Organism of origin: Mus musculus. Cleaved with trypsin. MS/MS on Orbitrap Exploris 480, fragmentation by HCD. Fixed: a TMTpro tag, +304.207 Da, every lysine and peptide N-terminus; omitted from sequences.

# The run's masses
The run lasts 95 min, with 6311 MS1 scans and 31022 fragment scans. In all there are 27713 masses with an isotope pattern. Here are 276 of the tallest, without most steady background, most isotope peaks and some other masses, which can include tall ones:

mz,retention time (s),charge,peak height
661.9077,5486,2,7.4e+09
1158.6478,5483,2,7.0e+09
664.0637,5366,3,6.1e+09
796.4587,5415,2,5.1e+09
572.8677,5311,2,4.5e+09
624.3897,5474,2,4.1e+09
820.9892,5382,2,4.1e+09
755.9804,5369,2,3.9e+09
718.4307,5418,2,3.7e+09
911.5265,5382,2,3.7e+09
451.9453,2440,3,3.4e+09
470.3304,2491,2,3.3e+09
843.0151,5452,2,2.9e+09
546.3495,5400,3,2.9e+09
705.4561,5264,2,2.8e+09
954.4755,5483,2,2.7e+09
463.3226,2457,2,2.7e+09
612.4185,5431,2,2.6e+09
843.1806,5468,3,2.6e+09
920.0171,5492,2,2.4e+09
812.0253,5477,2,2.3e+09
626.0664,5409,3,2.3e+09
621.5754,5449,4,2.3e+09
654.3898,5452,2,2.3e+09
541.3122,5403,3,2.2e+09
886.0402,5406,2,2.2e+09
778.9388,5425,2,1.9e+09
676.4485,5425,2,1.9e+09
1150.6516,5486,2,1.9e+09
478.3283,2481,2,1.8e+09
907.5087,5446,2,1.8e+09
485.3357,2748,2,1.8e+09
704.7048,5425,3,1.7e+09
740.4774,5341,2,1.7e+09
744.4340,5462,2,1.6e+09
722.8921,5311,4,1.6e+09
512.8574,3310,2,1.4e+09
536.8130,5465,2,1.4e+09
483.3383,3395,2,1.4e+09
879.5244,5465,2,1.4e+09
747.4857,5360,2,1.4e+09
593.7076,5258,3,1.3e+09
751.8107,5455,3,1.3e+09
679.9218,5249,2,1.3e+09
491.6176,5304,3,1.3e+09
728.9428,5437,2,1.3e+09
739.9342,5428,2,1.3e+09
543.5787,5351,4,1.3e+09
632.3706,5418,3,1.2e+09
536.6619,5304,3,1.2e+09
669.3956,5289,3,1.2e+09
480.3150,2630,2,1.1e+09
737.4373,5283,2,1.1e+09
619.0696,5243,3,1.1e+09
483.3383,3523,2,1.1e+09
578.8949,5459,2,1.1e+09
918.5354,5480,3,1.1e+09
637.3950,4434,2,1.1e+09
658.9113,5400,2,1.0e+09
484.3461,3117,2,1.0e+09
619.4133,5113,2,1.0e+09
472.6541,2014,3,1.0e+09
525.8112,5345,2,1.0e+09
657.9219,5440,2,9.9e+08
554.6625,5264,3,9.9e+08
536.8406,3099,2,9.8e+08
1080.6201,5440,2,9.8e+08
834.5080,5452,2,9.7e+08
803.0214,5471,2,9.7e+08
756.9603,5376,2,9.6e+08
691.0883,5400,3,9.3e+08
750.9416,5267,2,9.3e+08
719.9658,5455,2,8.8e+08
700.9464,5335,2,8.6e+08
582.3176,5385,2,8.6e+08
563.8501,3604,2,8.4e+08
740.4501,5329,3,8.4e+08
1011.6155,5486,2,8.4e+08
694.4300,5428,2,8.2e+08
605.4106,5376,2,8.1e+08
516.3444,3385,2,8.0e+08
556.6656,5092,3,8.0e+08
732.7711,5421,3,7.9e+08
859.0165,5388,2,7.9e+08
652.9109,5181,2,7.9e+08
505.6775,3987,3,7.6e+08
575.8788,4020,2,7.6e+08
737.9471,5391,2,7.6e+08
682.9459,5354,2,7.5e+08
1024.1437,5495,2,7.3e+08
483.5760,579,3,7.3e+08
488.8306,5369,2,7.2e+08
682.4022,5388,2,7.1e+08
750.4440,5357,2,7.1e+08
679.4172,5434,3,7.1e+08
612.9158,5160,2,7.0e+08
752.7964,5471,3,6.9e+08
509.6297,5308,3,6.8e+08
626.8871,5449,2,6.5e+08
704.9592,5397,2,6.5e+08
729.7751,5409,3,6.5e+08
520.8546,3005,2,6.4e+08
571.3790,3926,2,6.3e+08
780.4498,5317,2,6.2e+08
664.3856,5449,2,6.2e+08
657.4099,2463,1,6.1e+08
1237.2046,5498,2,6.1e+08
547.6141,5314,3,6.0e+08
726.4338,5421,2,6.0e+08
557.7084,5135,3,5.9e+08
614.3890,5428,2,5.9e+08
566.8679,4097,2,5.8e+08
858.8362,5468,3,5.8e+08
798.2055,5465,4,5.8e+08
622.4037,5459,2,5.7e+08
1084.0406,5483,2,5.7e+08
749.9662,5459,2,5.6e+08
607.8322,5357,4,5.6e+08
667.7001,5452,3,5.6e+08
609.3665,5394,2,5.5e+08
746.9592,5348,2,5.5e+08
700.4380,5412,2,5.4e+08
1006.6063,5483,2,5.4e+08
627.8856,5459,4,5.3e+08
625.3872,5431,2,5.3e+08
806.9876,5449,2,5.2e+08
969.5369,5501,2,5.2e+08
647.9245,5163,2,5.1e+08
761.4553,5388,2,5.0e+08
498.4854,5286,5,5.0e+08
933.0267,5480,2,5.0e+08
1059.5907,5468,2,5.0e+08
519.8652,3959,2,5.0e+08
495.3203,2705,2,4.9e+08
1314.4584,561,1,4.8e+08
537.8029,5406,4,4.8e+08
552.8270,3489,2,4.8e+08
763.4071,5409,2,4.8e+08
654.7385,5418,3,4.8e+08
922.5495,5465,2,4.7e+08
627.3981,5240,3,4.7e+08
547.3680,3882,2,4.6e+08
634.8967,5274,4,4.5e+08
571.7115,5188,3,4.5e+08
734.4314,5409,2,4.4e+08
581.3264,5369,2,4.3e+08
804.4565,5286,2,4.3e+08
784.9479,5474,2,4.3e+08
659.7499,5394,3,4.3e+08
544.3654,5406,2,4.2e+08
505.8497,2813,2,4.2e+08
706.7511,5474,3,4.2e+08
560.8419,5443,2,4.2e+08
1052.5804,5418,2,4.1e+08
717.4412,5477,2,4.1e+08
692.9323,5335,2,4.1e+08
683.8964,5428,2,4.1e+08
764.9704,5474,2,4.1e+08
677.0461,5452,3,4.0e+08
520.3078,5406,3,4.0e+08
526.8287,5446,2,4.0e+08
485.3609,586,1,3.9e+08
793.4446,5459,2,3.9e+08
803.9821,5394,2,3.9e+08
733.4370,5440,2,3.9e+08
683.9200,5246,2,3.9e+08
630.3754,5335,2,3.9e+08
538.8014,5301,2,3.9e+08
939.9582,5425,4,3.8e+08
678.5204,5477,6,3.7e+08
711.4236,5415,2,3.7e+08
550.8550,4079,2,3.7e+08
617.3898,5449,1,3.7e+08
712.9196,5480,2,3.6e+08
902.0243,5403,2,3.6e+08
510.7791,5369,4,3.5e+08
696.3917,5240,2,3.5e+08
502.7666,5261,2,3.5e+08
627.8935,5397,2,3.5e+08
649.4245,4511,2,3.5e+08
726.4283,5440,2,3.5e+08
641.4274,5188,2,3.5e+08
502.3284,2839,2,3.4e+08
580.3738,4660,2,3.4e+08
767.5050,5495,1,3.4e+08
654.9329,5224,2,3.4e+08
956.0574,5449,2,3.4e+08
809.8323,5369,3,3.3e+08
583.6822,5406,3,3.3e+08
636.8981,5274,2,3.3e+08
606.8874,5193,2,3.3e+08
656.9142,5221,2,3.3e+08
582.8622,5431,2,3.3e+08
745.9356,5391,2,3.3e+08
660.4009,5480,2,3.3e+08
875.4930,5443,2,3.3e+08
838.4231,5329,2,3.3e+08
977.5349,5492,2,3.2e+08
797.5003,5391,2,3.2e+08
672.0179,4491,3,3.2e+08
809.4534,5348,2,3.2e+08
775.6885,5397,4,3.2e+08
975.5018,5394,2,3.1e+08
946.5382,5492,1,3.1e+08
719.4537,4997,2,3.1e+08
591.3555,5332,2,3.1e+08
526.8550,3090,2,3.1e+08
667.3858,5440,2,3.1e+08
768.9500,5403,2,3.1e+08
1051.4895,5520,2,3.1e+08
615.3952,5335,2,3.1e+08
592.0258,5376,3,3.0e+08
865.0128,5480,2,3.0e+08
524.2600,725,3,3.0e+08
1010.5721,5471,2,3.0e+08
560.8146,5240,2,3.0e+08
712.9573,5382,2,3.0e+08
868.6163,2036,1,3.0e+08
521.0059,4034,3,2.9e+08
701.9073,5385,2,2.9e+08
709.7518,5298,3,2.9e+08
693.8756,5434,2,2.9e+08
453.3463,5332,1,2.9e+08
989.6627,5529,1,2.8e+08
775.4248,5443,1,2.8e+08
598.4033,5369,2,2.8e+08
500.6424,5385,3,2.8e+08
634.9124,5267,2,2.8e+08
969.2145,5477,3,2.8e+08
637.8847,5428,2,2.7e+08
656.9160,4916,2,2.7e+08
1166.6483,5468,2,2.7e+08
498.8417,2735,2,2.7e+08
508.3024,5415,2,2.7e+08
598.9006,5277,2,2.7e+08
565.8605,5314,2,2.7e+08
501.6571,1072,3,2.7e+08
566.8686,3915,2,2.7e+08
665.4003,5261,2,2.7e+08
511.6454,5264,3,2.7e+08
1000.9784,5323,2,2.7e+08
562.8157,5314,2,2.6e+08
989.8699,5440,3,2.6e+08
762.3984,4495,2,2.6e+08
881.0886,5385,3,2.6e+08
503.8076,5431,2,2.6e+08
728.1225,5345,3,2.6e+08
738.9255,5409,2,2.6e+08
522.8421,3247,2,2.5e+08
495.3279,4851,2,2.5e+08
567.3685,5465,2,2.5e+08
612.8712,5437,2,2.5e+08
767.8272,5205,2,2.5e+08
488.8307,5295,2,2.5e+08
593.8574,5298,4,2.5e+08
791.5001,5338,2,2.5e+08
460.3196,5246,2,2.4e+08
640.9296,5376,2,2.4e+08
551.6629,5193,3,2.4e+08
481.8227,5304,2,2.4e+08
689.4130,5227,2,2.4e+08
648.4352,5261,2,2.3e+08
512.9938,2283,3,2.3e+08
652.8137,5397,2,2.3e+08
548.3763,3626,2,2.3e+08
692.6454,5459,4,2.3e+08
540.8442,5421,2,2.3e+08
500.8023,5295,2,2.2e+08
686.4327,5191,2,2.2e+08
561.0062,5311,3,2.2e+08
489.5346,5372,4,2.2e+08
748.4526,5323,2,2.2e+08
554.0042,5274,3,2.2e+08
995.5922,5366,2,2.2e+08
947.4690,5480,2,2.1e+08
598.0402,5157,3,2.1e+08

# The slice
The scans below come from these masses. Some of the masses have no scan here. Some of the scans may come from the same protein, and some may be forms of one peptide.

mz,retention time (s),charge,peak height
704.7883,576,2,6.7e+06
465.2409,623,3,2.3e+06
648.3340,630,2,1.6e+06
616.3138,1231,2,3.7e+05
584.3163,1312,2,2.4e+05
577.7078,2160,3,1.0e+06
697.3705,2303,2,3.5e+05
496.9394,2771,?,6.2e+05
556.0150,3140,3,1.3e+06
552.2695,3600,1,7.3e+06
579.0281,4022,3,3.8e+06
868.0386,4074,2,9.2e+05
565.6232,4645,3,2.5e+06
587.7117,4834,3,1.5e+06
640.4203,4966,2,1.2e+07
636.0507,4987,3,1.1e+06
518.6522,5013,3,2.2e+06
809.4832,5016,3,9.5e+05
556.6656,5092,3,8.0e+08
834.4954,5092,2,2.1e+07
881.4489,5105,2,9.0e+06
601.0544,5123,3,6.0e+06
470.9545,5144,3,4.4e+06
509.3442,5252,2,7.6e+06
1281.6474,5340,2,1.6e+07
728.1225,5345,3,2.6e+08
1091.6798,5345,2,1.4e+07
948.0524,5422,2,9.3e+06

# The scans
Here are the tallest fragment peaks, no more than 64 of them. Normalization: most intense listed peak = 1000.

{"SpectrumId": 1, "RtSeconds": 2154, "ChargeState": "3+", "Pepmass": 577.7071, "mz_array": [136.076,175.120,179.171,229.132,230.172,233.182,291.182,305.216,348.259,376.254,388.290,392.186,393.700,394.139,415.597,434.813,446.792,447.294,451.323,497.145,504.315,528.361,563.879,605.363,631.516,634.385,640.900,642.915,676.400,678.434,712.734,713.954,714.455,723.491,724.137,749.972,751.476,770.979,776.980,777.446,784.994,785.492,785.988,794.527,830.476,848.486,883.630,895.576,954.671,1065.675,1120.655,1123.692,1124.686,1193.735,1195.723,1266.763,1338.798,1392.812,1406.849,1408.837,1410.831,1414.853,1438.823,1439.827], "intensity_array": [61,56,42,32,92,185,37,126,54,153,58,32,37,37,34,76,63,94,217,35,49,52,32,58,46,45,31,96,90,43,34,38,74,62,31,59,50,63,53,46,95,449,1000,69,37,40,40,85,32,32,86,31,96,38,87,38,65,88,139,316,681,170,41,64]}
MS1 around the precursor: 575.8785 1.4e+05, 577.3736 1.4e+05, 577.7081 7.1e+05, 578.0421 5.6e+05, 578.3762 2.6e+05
Best candidate: AAGTATAKK (firm, 99%)
Protein: Histone H1.4 (H1-4, P43274)
Annotation: intact tag at 305.216, a1 at 348.259, b1 at 376.254, b2 at 447.294, y1 at 451.323, b3 at 504.315, y4++ at 528.361, y5++ at 563.879, b4 at 605.363, b8++ at 640.900, y7++ at 642.915, b5 at 676.400, y8++ at 678.434, b6 at 777.446, b7-H2O at 830.476, b7 at 848.486, y2 at 883.630, y3 at 954.671

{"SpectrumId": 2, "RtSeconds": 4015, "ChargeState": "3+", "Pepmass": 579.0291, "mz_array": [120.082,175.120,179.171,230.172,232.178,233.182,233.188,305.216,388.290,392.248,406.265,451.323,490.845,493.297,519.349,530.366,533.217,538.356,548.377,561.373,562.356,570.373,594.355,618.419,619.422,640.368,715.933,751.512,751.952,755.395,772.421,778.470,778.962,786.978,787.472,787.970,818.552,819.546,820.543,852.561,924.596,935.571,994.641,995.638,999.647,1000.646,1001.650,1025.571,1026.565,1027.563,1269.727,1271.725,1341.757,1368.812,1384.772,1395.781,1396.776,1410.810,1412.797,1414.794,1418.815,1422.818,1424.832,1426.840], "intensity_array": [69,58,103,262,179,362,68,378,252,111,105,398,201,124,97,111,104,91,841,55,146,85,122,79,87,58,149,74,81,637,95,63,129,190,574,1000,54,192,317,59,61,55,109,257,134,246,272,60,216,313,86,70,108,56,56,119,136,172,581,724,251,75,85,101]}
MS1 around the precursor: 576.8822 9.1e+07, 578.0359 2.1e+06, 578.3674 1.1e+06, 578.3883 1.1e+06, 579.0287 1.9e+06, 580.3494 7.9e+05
Best candidate: STFDKPK (firm, 99%)
Protein: Neurabin-1 (Ppp1r9a, H3BJD6)
Annotation: imm. F at 120.082, intact tag at 305.216, b1 at 392.248, y1 at 451.323, y3++ at 490.845, b2 at 493.297, y2-H2O at 530.366, y2 at 548.377, b5++ at 594.355, b3 at 640.368, b4 at 755.395

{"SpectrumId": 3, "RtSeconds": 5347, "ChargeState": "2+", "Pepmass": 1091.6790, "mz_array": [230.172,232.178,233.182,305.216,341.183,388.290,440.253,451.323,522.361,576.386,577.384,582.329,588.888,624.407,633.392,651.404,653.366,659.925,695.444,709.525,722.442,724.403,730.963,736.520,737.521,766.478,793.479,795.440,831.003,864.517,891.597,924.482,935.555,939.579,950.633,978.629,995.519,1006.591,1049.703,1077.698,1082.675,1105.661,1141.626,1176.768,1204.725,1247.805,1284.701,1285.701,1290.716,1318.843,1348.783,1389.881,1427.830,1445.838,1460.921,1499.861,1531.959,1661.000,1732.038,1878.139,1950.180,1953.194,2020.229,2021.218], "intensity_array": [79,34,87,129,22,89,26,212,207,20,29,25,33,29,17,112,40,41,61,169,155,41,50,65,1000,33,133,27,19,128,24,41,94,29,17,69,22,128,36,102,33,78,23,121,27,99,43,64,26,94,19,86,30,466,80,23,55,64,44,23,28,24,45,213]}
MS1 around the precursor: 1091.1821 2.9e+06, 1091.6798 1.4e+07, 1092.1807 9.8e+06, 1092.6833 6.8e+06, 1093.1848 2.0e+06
Best candidate: KPGSVVAAAAAEAK (firm, 99%)
Protein: Isoform B of Methyl-CpG-binding protein 2 (Mecp2, Q9Z2D6-2) (or a close relative)
Annotation: intact tag at 305.216, int(PGSV) at 341.183, int(PGSVV) at 440.253, y1 at 451.323, y2 at 522.361, b7++ at 624.407, y3-H2O at 633.392, y3 at 651.404, b8++ at 659.925, b9++ at 695.444, a1 at 709.525, y4 at 722.442, b10++ at 730.963, b1 at 737.521, b11++ at 766.478, y5 at 793.479, b12++ at 831.003, y6 at 864.517, b3 at 891.597, y7 at 935.555, a4 at 950.633, b4 at 978.629, y8 at 1006.591, a5 at 1049.703, b5 at 1077.698, p-H2O++ at 1082.675, y9 at 1105.661, b6 at 1176.768, y10 at 1204.725, b7 at 1247.805, b8 at 1318.843, y12 at 1348.783, b9 at 1389.881, y13-H2O at 1427.830, y13 at 1445.838, b10 at 1460.921, b11 at 1531.959, b12 at 1661.000, b13 at 1732.038

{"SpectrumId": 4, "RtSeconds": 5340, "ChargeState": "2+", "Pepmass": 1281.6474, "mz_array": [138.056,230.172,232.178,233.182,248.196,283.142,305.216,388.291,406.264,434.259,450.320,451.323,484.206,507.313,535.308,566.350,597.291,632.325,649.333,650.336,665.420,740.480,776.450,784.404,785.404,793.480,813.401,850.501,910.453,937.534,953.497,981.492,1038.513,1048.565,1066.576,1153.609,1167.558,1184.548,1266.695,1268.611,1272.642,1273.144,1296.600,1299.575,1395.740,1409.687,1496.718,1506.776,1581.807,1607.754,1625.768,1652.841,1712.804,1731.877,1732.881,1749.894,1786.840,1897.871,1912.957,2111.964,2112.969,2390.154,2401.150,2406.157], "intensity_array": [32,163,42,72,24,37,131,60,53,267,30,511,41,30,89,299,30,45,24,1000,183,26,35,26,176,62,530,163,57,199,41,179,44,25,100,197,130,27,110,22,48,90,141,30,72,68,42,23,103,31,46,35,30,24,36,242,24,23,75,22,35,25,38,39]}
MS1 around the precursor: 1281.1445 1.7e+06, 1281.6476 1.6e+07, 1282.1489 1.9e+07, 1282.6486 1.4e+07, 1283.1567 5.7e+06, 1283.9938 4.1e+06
Best candidate: ETDYPAGEELSESGQVDK (firm, 99%)
Protein: C-Jun-amino-terminal kinase-interacting protein 4 (Spag9, Q58A65)
Annotation: intact tag at 305.216, a1 at 406.264, b1 at 434.259, y1 at 451.323, int(PAGEE) at 484.206, a2 at 507.313, b2 at 535.308, y2 at 566.350, int(PAGEEL) at 597.291, b3-H2O at 632.325, b3 at 650.336, y3 at 665.420, y4-NH3 at 776.450, a4 at 785.404, y4 at 793.480, b4 at 813.401, y5 at 850.501, b5 at 910.453, y6 at 937.534, a6 at 953.497, b6 at 981.492, b7 at 1038.513, y7-H2O at 1048.565, y7 at 1066.576, y8 at 1153.609, b8 at 1167.558, y9 at 1266.695, a9 at 1268.611, p-H2O++ at 1272.642, p-NH3++ at 1273.144, b9 at 1296.600, y10 at 1395.740, b10 at 1409.687, b11 at 1496.718, y11-H2O at 1506.776, y12 at 1581.807, b12-H2O at 1607.754, b12 at 1625.768, y13 at 1652.841, b13 at 1712.804, y14-H2O at 1731.877, y14-NH3 at 1732.881, y14 at 1749.894, b15 at 1897.871, y15 at 1912.957, b17 at 2111.964, b17 iso1 at 2112.969

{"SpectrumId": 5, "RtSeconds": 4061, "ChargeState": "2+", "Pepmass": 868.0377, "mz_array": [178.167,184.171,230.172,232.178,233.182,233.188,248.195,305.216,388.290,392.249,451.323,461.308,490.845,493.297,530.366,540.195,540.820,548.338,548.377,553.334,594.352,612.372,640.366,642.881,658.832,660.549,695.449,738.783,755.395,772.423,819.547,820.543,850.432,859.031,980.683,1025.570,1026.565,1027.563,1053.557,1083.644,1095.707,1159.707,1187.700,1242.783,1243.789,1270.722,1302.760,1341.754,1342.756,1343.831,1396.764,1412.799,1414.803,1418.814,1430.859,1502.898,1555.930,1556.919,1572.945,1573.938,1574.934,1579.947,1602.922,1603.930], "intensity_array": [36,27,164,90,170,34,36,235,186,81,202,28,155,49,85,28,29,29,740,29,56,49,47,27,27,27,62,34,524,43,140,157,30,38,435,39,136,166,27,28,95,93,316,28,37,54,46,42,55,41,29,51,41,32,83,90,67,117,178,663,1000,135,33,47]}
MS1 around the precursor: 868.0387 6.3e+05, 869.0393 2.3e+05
Same neutral mass as scan 2, in a different charge state. The peaks in common include that scan's b1, b2, b3, b4, b5++, y1 and y2.
Best candidate: STFDKPK (firm, 99%)
Protein: Neurabin-1 (Ppp1r9a, H3BJD6)
Annotation: intact tag at 305.216, b1 at 392.249, y1 at 451.323, b2 at 493.297, y2-H2O at 530.366, y2 at 548.377, b5++ at 594.352, a3 at 612.372, b3 at 640.366, b6++ at 642.881, b4 at 755.395, p-H2O++ at 859.031, y3 at 980.683, y4 at 1095.707, a5 at 1159.707, b5 at 1187.700, y5 at 1242.783, y5 iso1 at 1243.789, y6 at 1343.831

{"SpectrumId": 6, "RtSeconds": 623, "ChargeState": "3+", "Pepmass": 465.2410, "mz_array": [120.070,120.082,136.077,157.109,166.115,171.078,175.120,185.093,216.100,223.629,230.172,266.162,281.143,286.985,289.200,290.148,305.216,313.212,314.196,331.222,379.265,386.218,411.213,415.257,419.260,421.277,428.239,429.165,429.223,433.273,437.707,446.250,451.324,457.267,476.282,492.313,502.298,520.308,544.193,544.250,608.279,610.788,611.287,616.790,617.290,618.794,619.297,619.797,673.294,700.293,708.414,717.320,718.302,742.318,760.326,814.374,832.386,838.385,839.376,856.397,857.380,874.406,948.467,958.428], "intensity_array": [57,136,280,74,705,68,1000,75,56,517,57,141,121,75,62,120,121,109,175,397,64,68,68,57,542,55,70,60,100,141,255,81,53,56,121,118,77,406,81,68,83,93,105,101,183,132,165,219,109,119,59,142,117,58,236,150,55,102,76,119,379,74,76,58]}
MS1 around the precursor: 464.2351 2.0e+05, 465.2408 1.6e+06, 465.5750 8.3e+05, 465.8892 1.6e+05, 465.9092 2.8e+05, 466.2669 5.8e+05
Best candidate: NTPSEDDRR (firm, 99%)
Protein: Brefeldin A-inhibited guanine nucleotide-exchange protein 3 (Arfgef3, Q3UGY8)
Annotation: y1-H2O at 157.109, y2++ at 166.115, y1 at 175.120, int(PS) at 185.093, y3++ at 223.629, y4++ at 281.143, intact tag at 305.216, y2-H2O at 313.212, y2-NH3 at 314.196, y2 at 331.222, b1 at 419.260, y3-H2O at 428.239, int(PSED) at 429.165, y3-NH3 at 429.223, y7++ at 437.707, y3 at 446.250, a2 at 492.313, b2-H2O at 502.298, b2 at 520.308, int(PSEDD) at 544.193, y4-NH3 at 544.250, y5-NH3 at 673.294, int(PSEDDR) at 700.293, y6-NH3 at 760.326, y7-H2O at 856.397, y7-NH3 at 857.380, y7 at 874.406, b6 at 948.467, y8-NH3 at 958.428

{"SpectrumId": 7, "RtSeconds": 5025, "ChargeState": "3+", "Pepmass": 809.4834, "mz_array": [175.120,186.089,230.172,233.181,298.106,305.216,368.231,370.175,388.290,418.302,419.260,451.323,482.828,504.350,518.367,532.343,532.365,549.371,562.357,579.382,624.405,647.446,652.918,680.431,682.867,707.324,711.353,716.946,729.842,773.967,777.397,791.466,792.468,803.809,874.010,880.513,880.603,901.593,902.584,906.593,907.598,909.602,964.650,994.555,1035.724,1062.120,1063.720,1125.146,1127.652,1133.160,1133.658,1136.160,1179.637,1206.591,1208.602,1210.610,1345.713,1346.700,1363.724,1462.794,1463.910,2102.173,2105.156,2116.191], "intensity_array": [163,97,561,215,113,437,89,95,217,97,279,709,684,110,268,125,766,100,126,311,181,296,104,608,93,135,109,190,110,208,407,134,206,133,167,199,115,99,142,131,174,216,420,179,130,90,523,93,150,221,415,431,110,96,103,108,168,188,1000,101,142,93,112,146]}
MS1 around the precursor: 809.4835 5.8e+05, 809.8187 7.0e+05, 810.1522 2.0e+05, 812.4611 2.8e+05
Best candidate: NLKVPSGQNAETQK (firm, 99%)
Protein: N-alpha-acetyltransferase 50 (Naa50, Q6PGB6)
Annotation: int(GQ) at 186.089, intact tag at 305.216, int(PSGQ) at 370.175, b1 at 419.260, y1 at 451.323, b3++ at 482.828, a2 at 504.350, b2 at 532.343, b4++ at 532.365, y2-NH3 at 562.357, y2 at 579.382, b6++ at 624.405, b7++ at 652.918, y3 at 680.431, b8++ at 716.946, b9++ at 773.967, y4-H2O at 791.466, p-NH3+++ at 803.809, b11++ at 874.010, y5 at 880.513, b3 at 964.650, y6 at 994.555, a4 at 1035.724, b4 at 1063.720, y8 at 1179.637, y10-H2O at 1345.713, y10-NH3 at 1346.700, y10 at 1363.724, y11 at 1462.794

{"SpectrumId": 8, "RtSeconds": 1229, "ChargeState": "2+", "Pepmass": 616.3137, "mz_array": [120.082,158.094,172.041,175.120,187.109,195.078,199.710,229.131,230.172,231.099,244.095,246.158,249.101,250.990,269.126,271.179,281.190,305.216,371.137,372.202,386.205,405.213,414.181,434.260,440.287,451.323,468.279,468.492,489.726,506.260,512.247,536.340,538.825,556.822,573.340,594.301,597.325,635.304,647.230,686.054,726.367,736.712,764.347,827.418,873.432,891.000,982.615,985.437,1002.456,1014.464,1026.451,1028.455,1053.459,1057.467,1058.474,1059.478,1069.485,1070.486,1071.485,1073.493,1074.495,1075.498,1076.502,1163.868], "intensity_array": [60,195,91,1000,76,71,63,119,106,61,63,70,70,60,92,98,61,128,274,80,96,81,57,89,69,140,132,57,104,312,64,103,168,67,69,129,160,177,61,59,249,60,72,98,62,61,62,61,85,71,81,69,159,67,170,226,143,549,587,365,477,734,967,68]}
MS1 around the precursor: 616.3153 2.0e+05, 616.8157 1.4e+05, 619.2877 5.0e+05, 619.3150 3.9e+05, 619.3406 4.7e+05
Best candidate: YEETTER (good, 95%)
Protein: Kelch-like protein 42 (Klhl42, Q8BFQ9)
Annotation: y1-NH3 at 158.094, y1 at 175.120, intact tag at 305.216, y3 at 405.213, a1 at 440.287, b1 at 468.279, y4 at 506.260, b2 at 597.325, y5 at 635.304, b3 at 726.367, y6 at 764.347, b4 at 827.418

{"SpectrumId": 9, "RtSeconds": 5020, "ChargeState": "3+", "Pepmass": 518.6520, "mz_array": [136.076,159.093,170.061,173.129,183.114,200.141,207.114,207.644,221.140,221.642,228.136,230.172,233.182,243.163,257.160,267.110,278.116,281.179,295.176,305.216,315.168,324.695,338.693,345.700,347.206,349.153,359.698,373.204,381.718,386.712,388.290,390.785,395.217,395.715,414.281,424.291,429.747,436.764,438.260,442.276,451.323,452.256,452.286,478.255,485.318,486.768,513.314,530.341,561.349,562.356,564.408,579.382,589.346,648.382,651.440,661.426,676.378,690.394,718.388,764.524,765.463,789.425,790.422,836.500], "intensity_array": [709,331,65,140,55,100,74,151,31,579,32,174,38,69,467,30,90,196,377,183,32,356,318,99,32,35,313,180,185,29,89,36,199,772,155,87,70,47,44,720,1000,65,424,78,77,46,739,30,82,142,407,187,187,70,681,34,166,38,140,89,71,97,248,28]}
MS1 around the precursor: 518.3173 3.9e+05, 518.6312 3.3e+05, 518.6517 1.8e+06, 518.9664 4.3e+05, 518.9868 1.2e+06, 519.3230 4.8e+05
Best candidate: HAYNISLK (firm, 99%)
Protein: Translation initiation factor eIF2B subunit epsilon (Eif2b5, Q8CHW4)
Annotation: imm. Y at 136.076, int(NI-CO) at 200.141, b1++ at 221.642, int(NI) at 228.136, b2++ at 257.160, int(YN) at 278.116, intact tag at 305.216, int(NIS) at 315.168, b3++ at 338.693, int(AYN) at 349.153, b4-H2O++ at 386.712, b4++ at 395.715, a1 at 414.281, b1 at 442.276, y1 at 451.323, b5++ at 452.256, a2 at 485.318, b6-H2O++ at 486.768, b2 at 513.314, y2 at 564.408, a3 at 648.382, y3 at 651.440, b3 at 676.378, y4 at 764.524, b4 at 790.422
Looks chimeric with: FHEAWQK/3 at m/z 518.63, with y2 at 579.382, b2 at 589.346, b3 at 718.388, y3 at 765.463, b4 at 789.425, y4 at 836.500

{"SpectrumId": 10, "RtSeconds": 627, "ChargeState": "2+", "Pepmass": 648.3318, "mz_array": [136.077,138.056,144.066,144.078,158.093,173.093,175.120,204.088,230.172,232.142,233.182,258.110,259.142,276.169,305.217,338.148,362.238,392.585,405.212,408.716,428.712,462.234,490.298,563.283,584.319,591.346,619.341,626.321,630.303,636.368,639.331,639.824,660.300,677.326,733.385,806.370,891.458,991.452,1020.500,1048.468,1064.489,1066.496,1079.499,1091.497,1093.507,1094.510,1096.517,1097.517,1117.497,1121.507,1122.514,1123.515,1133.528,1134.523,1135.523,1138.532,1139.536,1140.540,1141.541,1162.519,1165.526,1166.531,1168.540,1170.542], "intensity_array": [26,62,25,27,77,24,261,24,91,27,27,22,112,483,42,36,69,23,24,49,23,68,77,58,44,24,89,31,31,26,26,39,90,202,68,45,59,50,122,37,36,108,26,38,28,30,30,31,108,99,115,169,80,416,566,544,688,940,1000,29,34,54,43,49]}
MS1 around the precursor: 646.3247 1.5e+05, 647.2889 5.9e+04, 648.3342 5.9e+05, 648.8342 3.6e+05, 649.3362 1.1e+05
Best candidate: GQENTGETR (firm, 99%)
Protein: Microtubule-associated protein (Map4, E9PZ43)
Annotation: y1-NH3 at 158.093, y1 at 175.120, y2-NH3 at 259.142, y2 at 276.169, intact tag at 305.217, b1 at 362.238, y3 at 405.212, y4 at 462.234, b2 at 490.298, y5 at 563.283, a3 at 591.346, b3 at 619.341, p-H2O++ at 639.331, p-NH3++ at 639.824, y6-NH3 at 660.300, y6 at 677.326, b4 at 733.385, y7 at 806.370, b6 at 891.458, b7 at 1020.500

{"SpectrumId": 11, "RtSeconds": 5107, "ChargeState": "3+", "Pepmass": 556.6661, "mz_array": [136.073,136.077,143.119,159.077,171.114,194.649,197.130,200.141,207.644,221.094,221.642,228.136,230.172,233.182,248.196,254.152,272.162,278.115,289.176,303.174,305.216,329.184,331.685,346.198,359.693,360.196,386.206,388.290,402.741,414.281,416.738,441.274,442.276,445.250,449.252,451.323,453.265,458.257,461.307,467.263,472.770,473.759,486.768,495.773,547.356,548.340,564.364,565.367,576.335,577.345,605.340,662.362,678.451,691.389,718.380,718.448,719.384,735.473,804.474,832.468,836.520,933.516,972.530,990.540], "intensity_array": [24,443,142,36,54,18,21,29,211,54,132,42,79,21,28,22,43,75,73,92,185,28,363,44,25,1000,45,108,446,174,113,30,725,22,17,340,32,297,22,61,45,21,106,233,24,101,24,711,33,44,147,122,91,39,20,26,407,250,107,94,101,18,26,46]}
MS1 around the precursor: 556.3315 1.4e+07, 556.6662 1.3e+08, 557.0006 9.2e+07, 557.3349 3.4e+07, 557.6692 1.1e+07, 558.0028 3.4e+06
Best candidate: HYGGLTGLNK (firm, 99%)
Protein: Phosphoglycerate mutase 2 (Pgam2, O70250) (or a close relative)
Annotation: imm. Y at 136.077, int(GL-CO) at 143.119, int(TG) at 159.077, int(GL) at 171.114, int(LN-CO) at 200.141, int(YG) at 221.094, b1++ at 221.642, int(LN) at 228.136, int(GLT-H2O) at 254.152, int(GLT) at 272.162, int(YGG) at 278.115, b2++ at 303.174, intact tag at 305.216, int(GGLT) at 329.184, b3++ at 331.685, b4++ at 360.196, int(TGLN) at 386.206, a1 at 414.281, b5++ at 416.738, b1 at 442.276, y1 at 451.323, b6-H2O++ at 458.257, b6++ at 467.263, b7-H2O++ at 486.768, b7++ at 495.773, y2-H2O at 547.356, y2-NH3 at 548.340, y2 at 565.367, a2 at 577.345, b2 at 605.340, b3 at 662.362, y3 at 678.451, a4 at 691.389, y4-NH3 at 718.448, b4 at 719.384, y4 at 735.473, a5 at 804.474, b5 at 832.468, y5 at 836.520, b6 at 933.516, b7-H2O at 972.530, b7 at 990.540

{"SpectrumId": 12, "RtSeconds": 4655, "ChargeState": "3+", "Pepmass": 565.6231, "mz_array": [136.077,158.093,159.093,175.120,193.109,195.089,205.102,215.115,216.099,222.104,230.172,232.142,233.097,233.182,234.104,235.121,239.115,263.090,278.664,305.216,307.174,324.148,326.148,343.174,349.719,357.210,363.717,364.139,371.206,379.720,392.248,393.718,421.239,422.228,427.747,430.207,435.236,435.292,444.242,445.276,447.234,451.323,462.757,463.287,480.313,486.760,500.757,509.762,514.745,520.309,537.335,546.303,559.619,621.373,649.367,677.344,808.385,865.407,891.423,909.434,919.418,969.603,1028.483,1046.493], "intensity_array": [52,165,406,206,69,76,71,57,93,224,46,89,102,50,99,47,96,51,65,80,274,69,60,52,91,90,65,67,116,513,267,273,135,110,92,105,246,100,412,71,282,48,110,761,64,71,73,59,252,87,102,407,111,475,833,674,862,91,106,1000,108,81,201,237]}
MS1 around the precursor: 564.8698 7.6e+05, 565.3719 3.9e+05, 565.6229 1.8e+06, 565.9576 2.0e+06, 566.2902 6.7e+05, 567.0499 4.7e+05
Best candidate: SAWHTMMVSQGR (firm, 99%)
Protein: Disks large-associated protein 3 (Dlgap3, Q6PFD5)
Annotation: y1-NH3 at 158.093, imm. W at 159.093, y1 at 175.120, int(TM-CO) at 205.102, y2-NH3 at 215.115, int(SQ) at 216.099, y2 at 232.142, int(TM) at 233.097, int(HT) at 239.115, int(MM) at 263.090, intact tag at 305.216, int(WH) at 324.148, y3-NH3 at 343.174, int(TMM) at 364.139, b1 at 392.248, b4++ at 393.718, y4-NH3 at 430.207, b5-H2O++ at 435.236, a2 at 435.292, b5++ at 444.242, b2-H2O at 445.276, y4 at 447.234, b2 at 463.287, b6-H2O++ at 500.757, b6++ at 509.762, y9-H2O++ at 514.745, y5 at 546.303, p-H2O+++ at 559.619, a3 at 621.373, b3 at 649.367, y6 at 677.344, y7 at 808.385, y8-H2O at 891.423, y8 at 909.434, y9-H2O at 1028.483, y9 at 1046.493

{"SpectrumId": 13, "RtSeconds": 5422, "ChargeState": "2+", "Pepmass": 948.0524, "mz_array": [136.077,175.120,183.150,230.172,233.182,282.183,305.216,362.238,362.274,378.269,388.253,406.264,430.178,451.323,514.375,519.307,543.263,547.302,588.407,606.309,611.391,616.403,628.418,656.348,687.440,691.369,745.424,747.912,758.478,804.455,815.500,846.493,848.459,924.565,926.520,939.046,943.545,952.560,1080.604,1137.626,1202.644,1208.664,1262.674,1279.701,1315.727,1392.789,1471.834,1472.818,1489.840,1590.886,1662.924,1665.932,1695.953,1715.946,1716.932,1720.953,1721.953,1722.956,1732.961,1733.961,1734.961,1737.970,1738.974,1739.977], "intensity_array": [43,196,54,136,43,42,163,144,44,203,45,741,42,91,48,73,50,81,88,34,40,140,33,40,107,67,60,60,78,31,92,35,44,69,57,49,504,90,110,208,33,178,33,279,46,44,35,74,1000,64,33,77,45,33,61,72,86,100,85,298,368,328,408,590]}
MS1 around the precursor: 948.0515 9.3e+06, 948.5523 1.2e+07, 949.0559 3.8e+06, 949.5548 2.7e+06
Best candidate: TPIAAGHPSMNLLLR (firm, 99%)
Protein: Isocitrate dehydrogenase [NAD] subunit alpha, mitochondrial (Idh3a, Q9D6R2)
Annotation: y1 at 175.120, int(PIA) at 282.183, intact tag at 305.216, a1 at 378.269, b1 at 406.264, int(PSMN) at 430.178, y4 at 514.375, int(PSMNL) at 543.263, int(PIAAGH) at 547.302, a3 at 588.407, y5-NH3 at 611.391, b3 at 616.403, y5 at 628.418, int(PSMNLL) at 656.348, b4 at 687.440, b11++ at 691.369, y14++ at 745.424, b12++ at 747.912, b5 at 758.478, b13++ at 804.455, b6 at 815.500, y7 at 846.493, a7 at 924.565, y8-NH3 at 926.520, p-H2O++ at 939.046, y8 at 943.545, b7 at 952.560, y9 at 1080.604, y10 at 1137.626, y11 at 1208.664, y12-NH3 at 1262.674, y12 at 1279.701, y13 at 1392.789, y14-H2O at 1471.834, y14-NH3 at 1472.818, y14 at 1489.840, b13-NH3 at 1590.886

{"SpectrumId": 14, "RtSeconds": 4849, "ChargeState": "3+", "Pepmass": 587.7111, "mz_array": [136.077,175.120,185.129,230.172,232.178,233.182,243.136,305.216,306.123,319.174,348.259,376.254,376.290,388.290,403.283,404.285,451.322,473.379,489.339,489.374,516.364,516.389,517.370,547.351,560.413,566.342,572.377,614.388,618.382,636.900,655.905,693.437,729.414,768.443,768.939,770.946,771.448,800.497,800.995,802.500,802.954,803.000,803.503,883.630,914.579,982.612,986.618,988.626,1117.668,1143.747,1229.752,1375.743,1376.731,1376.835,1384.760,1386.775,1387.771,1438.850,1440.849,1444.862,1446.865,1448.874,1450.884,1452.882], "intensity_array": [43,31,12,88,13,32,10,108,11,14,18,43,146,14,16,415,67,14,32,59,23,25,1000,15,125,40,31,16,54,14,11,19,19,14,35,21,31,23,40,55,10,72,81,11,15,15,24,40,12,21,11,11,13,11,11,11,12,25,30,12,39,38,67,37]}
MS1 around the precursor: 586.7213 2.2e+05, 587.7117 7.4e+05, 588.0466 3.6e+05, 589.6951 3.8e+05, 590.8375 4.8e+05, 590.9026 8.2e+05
Best candidate: AIEPYKK (good, 90%)
Protein: BCL2/adenovirus E1B 19 kDa protein-interacting protein 2 (Bnip2, O54940)
Annotation: imm. Y at 136.077, intact tag at 305.216, a1 at 348.259, b1 at 376.254, y1 at 451.322, b2 at 489.339, y4++ at 572.377, b3 at 618.382, y5++ at 636.900, b6++ at 655.905, y6++ at 693.437, y2 at 883.630, y4 at 1143.747

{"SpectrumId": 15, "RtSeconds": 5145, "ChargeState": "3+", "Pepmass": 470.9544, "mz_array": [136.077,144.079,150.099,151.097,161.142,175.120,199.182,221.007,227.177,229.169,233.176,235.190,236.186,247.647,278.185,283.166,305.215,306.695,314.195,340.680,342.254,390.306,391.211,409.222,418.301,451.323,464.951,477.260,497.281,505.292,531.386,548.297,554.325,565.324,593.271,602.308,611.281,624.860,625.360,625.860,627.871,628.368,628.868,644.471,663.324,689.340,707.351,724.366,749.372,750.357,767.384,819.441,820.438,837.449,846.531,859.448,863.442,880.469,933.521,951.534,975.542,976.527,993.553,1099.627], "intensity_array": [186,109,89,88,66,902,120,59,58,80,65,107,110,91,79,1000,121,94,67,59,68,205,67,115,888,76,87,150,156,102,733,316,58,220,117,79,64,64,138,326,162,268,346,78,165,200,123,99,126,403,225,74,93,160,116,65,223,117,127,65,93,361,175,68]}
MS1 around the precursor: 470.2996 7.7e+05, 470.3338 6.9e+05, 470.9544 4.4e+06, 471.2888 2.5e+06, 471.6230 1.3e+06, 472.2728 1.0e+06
Best candidate: ILISDAYRR (firm, 99%)
Protein: Mitochondrial inner membrane m-AAA protease component AFG3L2 (Afg3l2, Q8JZQ2)
Annotation: imm. Y at 136.077, y1 at 175.120, int(LI-CO) at 199.182, int(LI) at 227.177, y3++ at 247.647, y4++ at 283.166, intact tag at 305.215, y2-NH3 at 314.195, y5++ at 340.680, a1 at 390.306, int(AYR) at 391.211, b1 at 418.301, p-H2O+++ at 464.951, y3-NH3 at 477.260, y8++ at 497.281, b2 at 531.386, y4-NH3 at 548.297, y4 at 565.324, b3 at 644.471, y5-NH3 at 663.324, y6-H2O at 749.372, y6-NH3 at 750.357, y6 at 767.384, b5 at 846.531, y7-NH3 at 863.442, y7 at 880.469, y8-H2O at 975.542, y8-NH3 at 976.527, y8 at 993.553

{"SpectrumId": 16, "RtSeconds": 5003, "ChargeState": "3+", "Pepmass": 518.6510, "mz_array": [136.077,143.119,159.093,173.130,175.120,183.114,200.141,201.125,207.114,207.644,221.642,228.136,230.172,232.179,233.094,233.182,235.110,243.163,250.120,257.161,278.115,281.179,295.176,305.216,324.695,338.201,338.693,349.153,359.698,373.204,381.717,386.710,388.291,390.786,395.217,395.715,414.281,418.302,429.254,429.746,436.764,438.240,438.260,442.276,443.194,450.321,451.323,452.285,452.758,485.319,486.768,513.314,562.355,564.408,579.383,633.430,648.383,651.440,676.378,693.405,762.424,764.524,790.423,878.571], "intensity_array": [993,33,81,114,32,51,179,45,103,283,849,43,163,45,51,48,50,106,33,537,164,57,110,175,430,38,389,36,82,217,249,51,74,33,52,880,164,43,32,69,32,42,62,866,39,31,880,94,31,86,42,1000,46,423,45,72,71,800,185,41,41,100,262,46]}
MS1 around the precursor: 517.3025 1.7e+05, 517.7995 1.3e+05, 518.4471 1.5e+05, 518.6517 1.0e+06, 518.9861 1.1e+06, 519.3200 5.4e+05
The same precursor as scan 9 and at about the same time. The peaks in common include scan 9's b3, b3++, b4, b4++, y1, y2, y3 and y4.
Best candidate: HAYNISLK (firm, 99%)
Protein: Translation initiation factor eIF2B subunit epsilon (Eif2b5, Q8CHW4)
Annotation: imm. Y at 136.077, int(IS-CO) at 173.130, int(IS-H2O) at 183.114, int(NI-CO) at 200.141, int(IS) at 201.125, int(AY-CO) at 207.114, b1++ at 221.642, int(NI) at 228.136, int(AY) at 235.110, int(YN-CO) at 250.120, b2++ at 257.161, int(YN) at 278.115, intact tag at 305.216, b3++ at 338.693, int(AYN) at 349.153, b4-H2O++ at 386.710, b4++ at 395.715, a1 at 414.281, b1 at 442.276, y1 at 451.323, a2 at 485.319, b6-H2O++ at 486.768, b2 at 513.314, y2 at 564.408, y3-H2O at 633.430, a3 at 648.383, y3 at 651.440, b3 at 676.378, a4 at 762.424, y4 at 764.524, b4 at 790.423, y5 at 878.571

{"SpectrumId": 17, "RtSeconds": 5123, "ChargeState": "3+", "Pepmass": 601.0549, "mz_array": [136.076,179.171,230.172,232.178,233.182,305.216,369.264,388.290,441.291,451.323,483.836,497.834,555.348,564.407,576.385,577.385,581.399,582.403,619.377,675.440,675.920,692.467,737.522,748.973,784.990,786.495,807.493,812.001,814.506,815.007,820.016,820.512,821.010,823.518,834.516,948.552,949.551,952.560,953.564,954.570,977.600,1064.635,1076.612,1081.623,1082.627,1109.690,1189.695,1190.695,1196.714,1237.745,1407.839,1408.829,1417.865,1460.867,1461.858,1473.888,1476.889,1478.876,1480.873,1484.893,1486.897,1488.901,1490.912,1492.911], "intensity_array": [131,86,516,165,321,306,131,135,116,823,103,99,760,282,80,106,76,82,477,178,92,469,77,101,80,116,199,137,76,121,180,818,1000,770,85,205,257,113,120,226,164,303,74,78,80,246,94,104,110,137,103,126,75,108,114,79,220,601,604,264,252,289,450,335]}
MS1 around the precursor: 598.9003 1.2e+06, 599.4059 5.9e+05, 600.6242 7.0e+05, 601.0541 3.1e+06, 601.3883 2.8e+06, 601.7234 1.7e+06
Best candidate: KSGLDQIK (firm, 99%)
Protein: HECT domain E3 ubiquitin protein ligase 4 (Hectd4, E9Q2E4)
Annotation: intact tag at 305.216, b1++ at 369.264, b3++ at 441.291, y1 at 451.323, b4++ at 497.834, b5++ at 555.348, y2 at 564.407, b6++ at 619.377, y3-NH3 at 675.440, b7++ at 675.920, y3 at 692.467, b1 at 737.522, y4 at 807.493, y6 at 977.600, y7 at 1064.635, b5 at 1109.690, b6 at 1237.745

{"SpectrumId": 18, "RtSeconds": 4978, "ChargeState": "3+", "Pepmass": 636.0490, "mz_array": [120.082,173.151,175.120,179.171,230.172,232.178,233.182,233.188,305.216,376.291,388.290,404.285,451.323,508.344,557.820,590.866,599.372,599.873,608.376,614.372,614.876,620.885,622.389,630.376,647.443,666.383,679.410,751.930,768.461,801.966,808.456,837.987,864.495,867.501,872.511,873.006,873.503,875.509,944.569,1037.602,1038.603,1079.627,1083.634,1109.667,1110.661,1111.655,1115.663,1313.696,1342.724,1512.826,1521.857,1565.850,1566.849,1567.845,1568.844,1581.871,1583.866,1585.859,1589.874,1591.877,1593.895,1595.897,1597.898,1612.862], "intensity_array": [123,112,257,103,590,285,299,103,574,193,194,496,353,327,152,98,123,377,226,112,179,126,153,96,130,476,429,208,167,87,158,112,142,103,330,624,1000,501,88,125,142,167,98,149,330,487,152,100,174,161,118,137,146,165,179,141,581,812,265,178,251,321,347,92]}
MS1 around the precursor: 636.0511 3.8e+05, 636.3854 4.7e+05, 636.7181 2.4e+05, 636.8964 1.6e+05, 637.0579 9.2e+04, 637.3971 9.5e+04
Best candidate: VFDKEGNGK (firm, 99%)
Protein: Myosin light chain 6B (Myl6b, Q8CI43)
Annotation: imm. F at 120.082, intact tag at 305.216, a1 at 376.291, b1 at 404.285, y1 at 451.323, y2 at 508.344, b5++ at 614.372, y6++ at 620.885, y3 at 622.389, p-NH3+++ at 630.376, b3 at 666.383, y4 at 679.410, y8++ at 751.930, y5 at 808.456

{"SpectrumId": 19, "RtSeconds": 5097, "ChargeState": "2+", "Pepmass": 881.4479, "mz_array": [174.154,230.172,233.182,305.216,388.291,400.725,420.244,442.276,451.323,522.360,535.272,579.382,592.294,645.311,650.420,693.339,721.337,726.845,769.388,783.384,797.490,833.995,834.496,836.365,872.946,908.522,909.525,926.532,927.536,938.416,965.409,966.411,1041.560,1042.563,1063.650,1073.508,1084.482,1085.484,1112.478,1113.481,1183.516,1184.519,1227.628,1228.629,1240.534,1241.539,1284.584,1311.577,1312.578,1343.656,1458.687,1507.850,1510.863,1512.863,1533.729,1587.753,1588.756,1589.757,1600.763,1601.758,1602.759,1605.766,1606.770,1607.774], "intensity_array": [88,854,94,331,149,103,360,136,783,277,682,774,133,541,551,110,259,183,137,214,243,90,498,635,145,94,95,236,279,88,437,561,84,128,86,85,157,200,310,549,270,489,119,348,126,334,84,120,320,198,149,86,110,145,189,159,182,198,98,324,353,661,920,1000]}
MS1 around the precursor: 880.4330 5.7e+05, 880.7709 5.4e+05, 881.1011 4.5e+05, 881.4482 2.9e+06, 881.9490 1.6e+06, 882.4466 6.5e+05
Best candidate: DDGEDEFAGAK (firm, 99%)
Protein: Cell cycle and apoptosis regulator protein 2 (Ccar2, Q8VDP4)
Annotation: intact tag at 305.216, b1 at 420.244, y1 at 451.323, y2 at 522.360, b2 at 535.272, y3 at 579.382, b3 at 592.294, y4 at 650.420, a4 at 693.339, b4 at 721.337, y5 at 797.490, b5 at 836.365, y6-H2O at 908.522, y6-H2O iso1 at 909.525, y6 at 926.532, b6 at 965.409, y7 at 1041.560, a7 at 1084.482, a7 iso1 at 1085.484, b7 at 1112.478, b8 at 1183.516, y9 at 1227.628, b9 at 1240.534, b10 at 1311.577

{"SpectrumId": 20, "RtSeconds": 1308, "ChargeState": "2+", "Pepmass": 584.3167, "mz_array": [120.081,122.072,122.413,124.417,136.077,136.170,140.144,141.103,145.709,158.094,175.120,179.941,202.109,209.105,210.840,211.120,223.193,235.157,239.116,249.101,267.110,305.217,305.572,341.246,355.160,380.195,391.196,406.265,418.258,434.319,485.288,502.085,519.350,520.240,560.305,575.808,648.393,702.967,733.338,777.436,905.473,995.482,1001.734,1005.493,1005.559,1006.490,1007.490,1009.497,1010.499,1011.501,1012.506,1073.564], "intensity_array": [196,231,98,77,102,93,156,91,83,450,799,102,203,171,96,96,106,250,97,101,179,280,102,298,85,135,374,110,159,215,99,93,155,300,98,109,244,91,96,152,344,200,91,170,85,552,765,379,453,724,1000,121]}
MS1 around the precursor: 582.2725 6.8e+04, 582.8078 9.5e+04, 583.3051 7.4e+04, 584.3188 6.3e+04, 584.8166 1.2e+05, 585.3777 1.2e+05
Best candidate: TIEESER (good, 90%)
Protein: Phospholipid-transporting ATPase 11C (Atp11c, Q9QZW0)
Annotation: y1-NH3 at 158.094, y1 at 175.120, intact tag at 305.217, y3 at 391.196, b1 at 406.265, b2 at 519.350, y4 at 520.240, p-NH3++ at 575.808, b3 at 648.393, b4 at 777.436

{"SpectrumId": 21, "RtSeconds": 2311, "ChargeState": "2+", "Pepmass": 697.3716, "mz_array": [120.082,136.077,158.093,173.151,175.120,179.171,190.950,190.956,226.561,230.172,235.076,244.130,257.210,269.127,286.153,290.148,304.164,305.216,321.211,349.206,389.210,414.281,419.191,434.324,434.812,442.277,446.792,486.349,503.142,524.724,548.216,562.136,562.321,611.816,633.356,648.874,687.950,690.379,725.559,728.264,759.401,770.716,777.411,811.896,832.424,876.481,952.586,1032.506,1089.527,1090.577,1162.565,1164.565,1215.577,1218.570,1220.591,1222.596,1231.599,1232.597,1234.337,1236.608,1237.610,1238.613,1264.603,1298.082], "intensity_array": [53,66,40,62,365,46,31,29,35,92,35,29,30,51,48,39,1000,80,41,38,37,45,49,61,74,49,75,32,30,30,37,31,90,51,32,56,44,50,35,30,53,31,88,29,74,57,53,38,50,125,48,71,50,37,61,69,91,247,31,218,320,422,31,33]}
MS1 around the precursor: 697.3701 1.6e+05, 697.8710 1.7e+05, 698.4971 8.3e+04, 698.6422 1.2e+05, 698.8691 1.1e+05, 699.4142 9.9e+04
Best candidate: GAEAGSVVDER (firm, 99%)
Protein: Ribitol 5-phosphate transferase FKRP (Fkrp, Q8CG64)
Annotation: y1-NH3 at 158.093, y1 at 175.120, int(GSV) at 244.130, y2-H2O at 286.153, y2 at 304.164, intact tag at 305.216, y3 at 419.191, b3 at 562.321, b4 at 633.356, b5 at 690.379, b6-H2O at 759.401, b6 at 777.411, y8 at 832.424, b7 at 876.481, y10 at 1032.506, b9 at 1090.577

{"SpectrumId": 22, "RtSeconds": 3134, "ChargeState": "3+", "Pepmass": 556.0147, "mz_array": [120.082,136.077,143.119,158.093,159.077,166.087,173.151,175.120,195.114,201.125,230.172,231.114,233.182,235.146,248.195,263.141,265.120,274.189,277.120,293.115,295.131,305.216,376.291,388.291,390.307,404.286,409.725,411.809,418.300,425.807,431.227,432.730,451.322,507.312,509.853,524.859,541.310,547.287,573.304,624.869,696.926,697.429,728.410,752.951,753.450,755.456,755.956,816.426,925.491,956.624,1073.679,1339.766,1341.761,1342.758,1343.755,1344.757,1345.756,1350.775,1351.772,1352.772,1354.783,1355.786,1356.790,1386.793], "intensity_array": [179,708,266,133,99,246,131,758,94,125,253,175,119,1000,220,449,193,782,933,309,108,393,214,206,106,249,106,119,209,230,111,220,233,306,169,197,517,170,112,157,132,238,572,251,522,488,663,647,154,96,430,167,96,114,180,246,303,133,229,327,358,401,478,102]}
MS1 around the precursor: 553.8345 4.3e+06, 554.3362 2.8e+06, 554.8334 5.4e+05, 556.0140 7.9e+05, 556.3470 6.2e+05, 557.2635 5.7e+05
Best candidate: LKPATGSEVR (firm, 99%)
Protein: Bridge-like lipid transfer protein family member 2 (Bltp2, Q5SYL3)
Annotation: y1-NH3 at 158.093, y1 at 175.120, y2 at 274.189, intact tag at 305.216, a1 at 390.307, b1 at 418.300, b2++ at 425.807, b4++ at 509.853, y5 at 547.287, y9++ at 624.869, b8++ at 696.926, y8 at 816.426

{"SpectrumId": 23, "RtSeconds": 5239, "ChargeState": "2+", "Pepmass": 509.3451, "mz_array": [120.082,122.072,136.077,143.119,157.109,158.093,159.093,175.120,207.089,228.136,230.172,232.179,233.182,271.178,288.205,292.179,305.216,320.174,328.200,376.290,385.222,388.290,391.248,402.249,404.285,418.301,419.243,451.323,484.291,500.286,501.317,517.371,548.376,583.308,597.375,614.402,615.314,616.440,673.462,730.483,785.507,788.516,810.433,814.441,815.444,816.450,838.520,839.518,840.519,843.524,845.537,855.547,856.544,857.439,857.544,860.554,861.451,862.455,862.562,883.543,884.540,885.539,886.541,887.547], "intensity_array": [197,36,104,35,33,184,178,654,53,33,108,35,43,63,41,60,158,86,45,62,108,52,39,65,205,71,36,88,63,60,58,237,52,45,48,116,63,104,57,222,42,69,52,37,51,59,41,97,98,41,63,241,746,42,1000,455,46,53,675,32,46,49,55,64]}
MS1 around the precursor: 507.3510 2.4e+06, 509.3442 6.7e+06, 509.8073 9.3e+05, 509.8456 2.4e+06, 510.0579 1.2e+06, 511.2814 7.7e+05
Best candidate: VLVGGLR (firm, 99%)
Protein: Ephrin type-B receptor 6 (Ephb6, O08644)
Annotation: y1-H2O at 157.109, y1-NH3 at 158.093, y1 at 175.120, int(GGL) at 228.136, y2-NH3 at 271.178, y2 at 288.205, intact tag at 305.216, y3-NH3 at 328.200, a1 at 376.290, y4-NH3 at 385.222, y4 at 402.249, b1 at 404.285, y5-NH3 at 484.291, y5 at 501.317, b2 at 517.371, y6-NH3 at 597.375, y6 at 614.402, b3 at 616.440, b4 at 673.462, b5 at 730.483

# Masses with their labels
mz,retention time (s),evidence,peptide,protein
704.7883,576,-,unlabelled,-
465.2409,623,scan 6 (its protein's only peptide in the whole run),NTPSEDDRR,Arfgef3 (rests on one peptide)
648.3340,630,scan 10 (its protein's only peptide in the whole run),GQENTGETR,Map4 (rests on one peptide)
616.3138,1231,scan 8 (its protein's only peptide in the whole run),YEETTER,Klhl42 (rests on one peptide)
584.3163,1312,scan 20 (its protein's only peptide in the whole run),TIEESER,Atp11c (rests on one peptide)
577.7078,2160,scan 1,AAGTATAKK,H1-4
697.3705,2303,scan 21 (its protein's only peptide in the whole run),GAEAGSVVDER,Fkrp (rests on one peptide)
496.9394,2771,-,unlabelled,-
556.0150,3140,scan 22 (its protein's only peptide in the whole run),LKPATGSEVR,Bltp2 (rests on one peptide)
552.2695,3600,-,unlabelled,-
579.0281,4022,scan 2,STFDKPK,Ppp1r9a
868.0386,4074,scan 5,STFDKPK,Ppp1r9a
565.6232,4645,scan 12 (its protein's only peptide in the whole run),SAWHTMMVSQGR,Dlgap3 (rests on one peptide)
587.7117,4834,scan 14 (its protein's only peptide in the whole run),AIEPYKK,Bnip2 (rests on one peptide)
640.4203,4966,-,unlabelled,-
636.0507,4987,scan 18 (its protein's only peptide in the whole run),VFDKEGNGK,Myl6b (rests on one peptide)
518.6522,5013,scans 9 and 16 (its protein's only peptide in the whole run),HAYNISLK,Eif2b5 (rests on one peptide)
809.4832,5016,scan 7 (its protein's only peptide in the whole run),NLKVPSGQNAETQK,Naa50 (rests on one peptide)
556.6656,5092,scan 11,HYGGLTGLNK,Pgam2 (or a close relative)
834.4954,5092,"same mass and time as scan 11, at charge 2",HYGGLTGLNK,Pgam2 (or a close relative)
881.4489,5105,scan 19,DDGEDEFAGAK,Ccar2
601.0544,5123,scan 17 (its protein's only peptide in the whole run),KSGLDQIK,Hectd4 (rests on one peptide)
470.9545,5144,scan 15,ILISDAYRR,Afg3l2
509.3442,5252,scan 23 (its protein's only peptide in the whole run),VLVGGLR,Ephb6 (rests on one peptide)
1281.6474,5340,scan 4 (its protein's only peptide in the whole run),ETDYPAGEELSESGQVDK,Spag9 (rests on one peptide)
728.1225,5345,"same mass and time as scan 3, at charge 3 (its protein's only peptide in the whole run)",KPGSVVAAAAAEAK,Mecp2 (or a close relative) (rests on one peptide)
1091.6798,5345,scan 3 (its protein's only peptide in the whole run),KPGSVVAAAAAEAK,Mecp2 (or a close relative) (rests on one peptide)
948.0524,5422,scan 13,TPIAAGHPSMNLLLR,Idh3a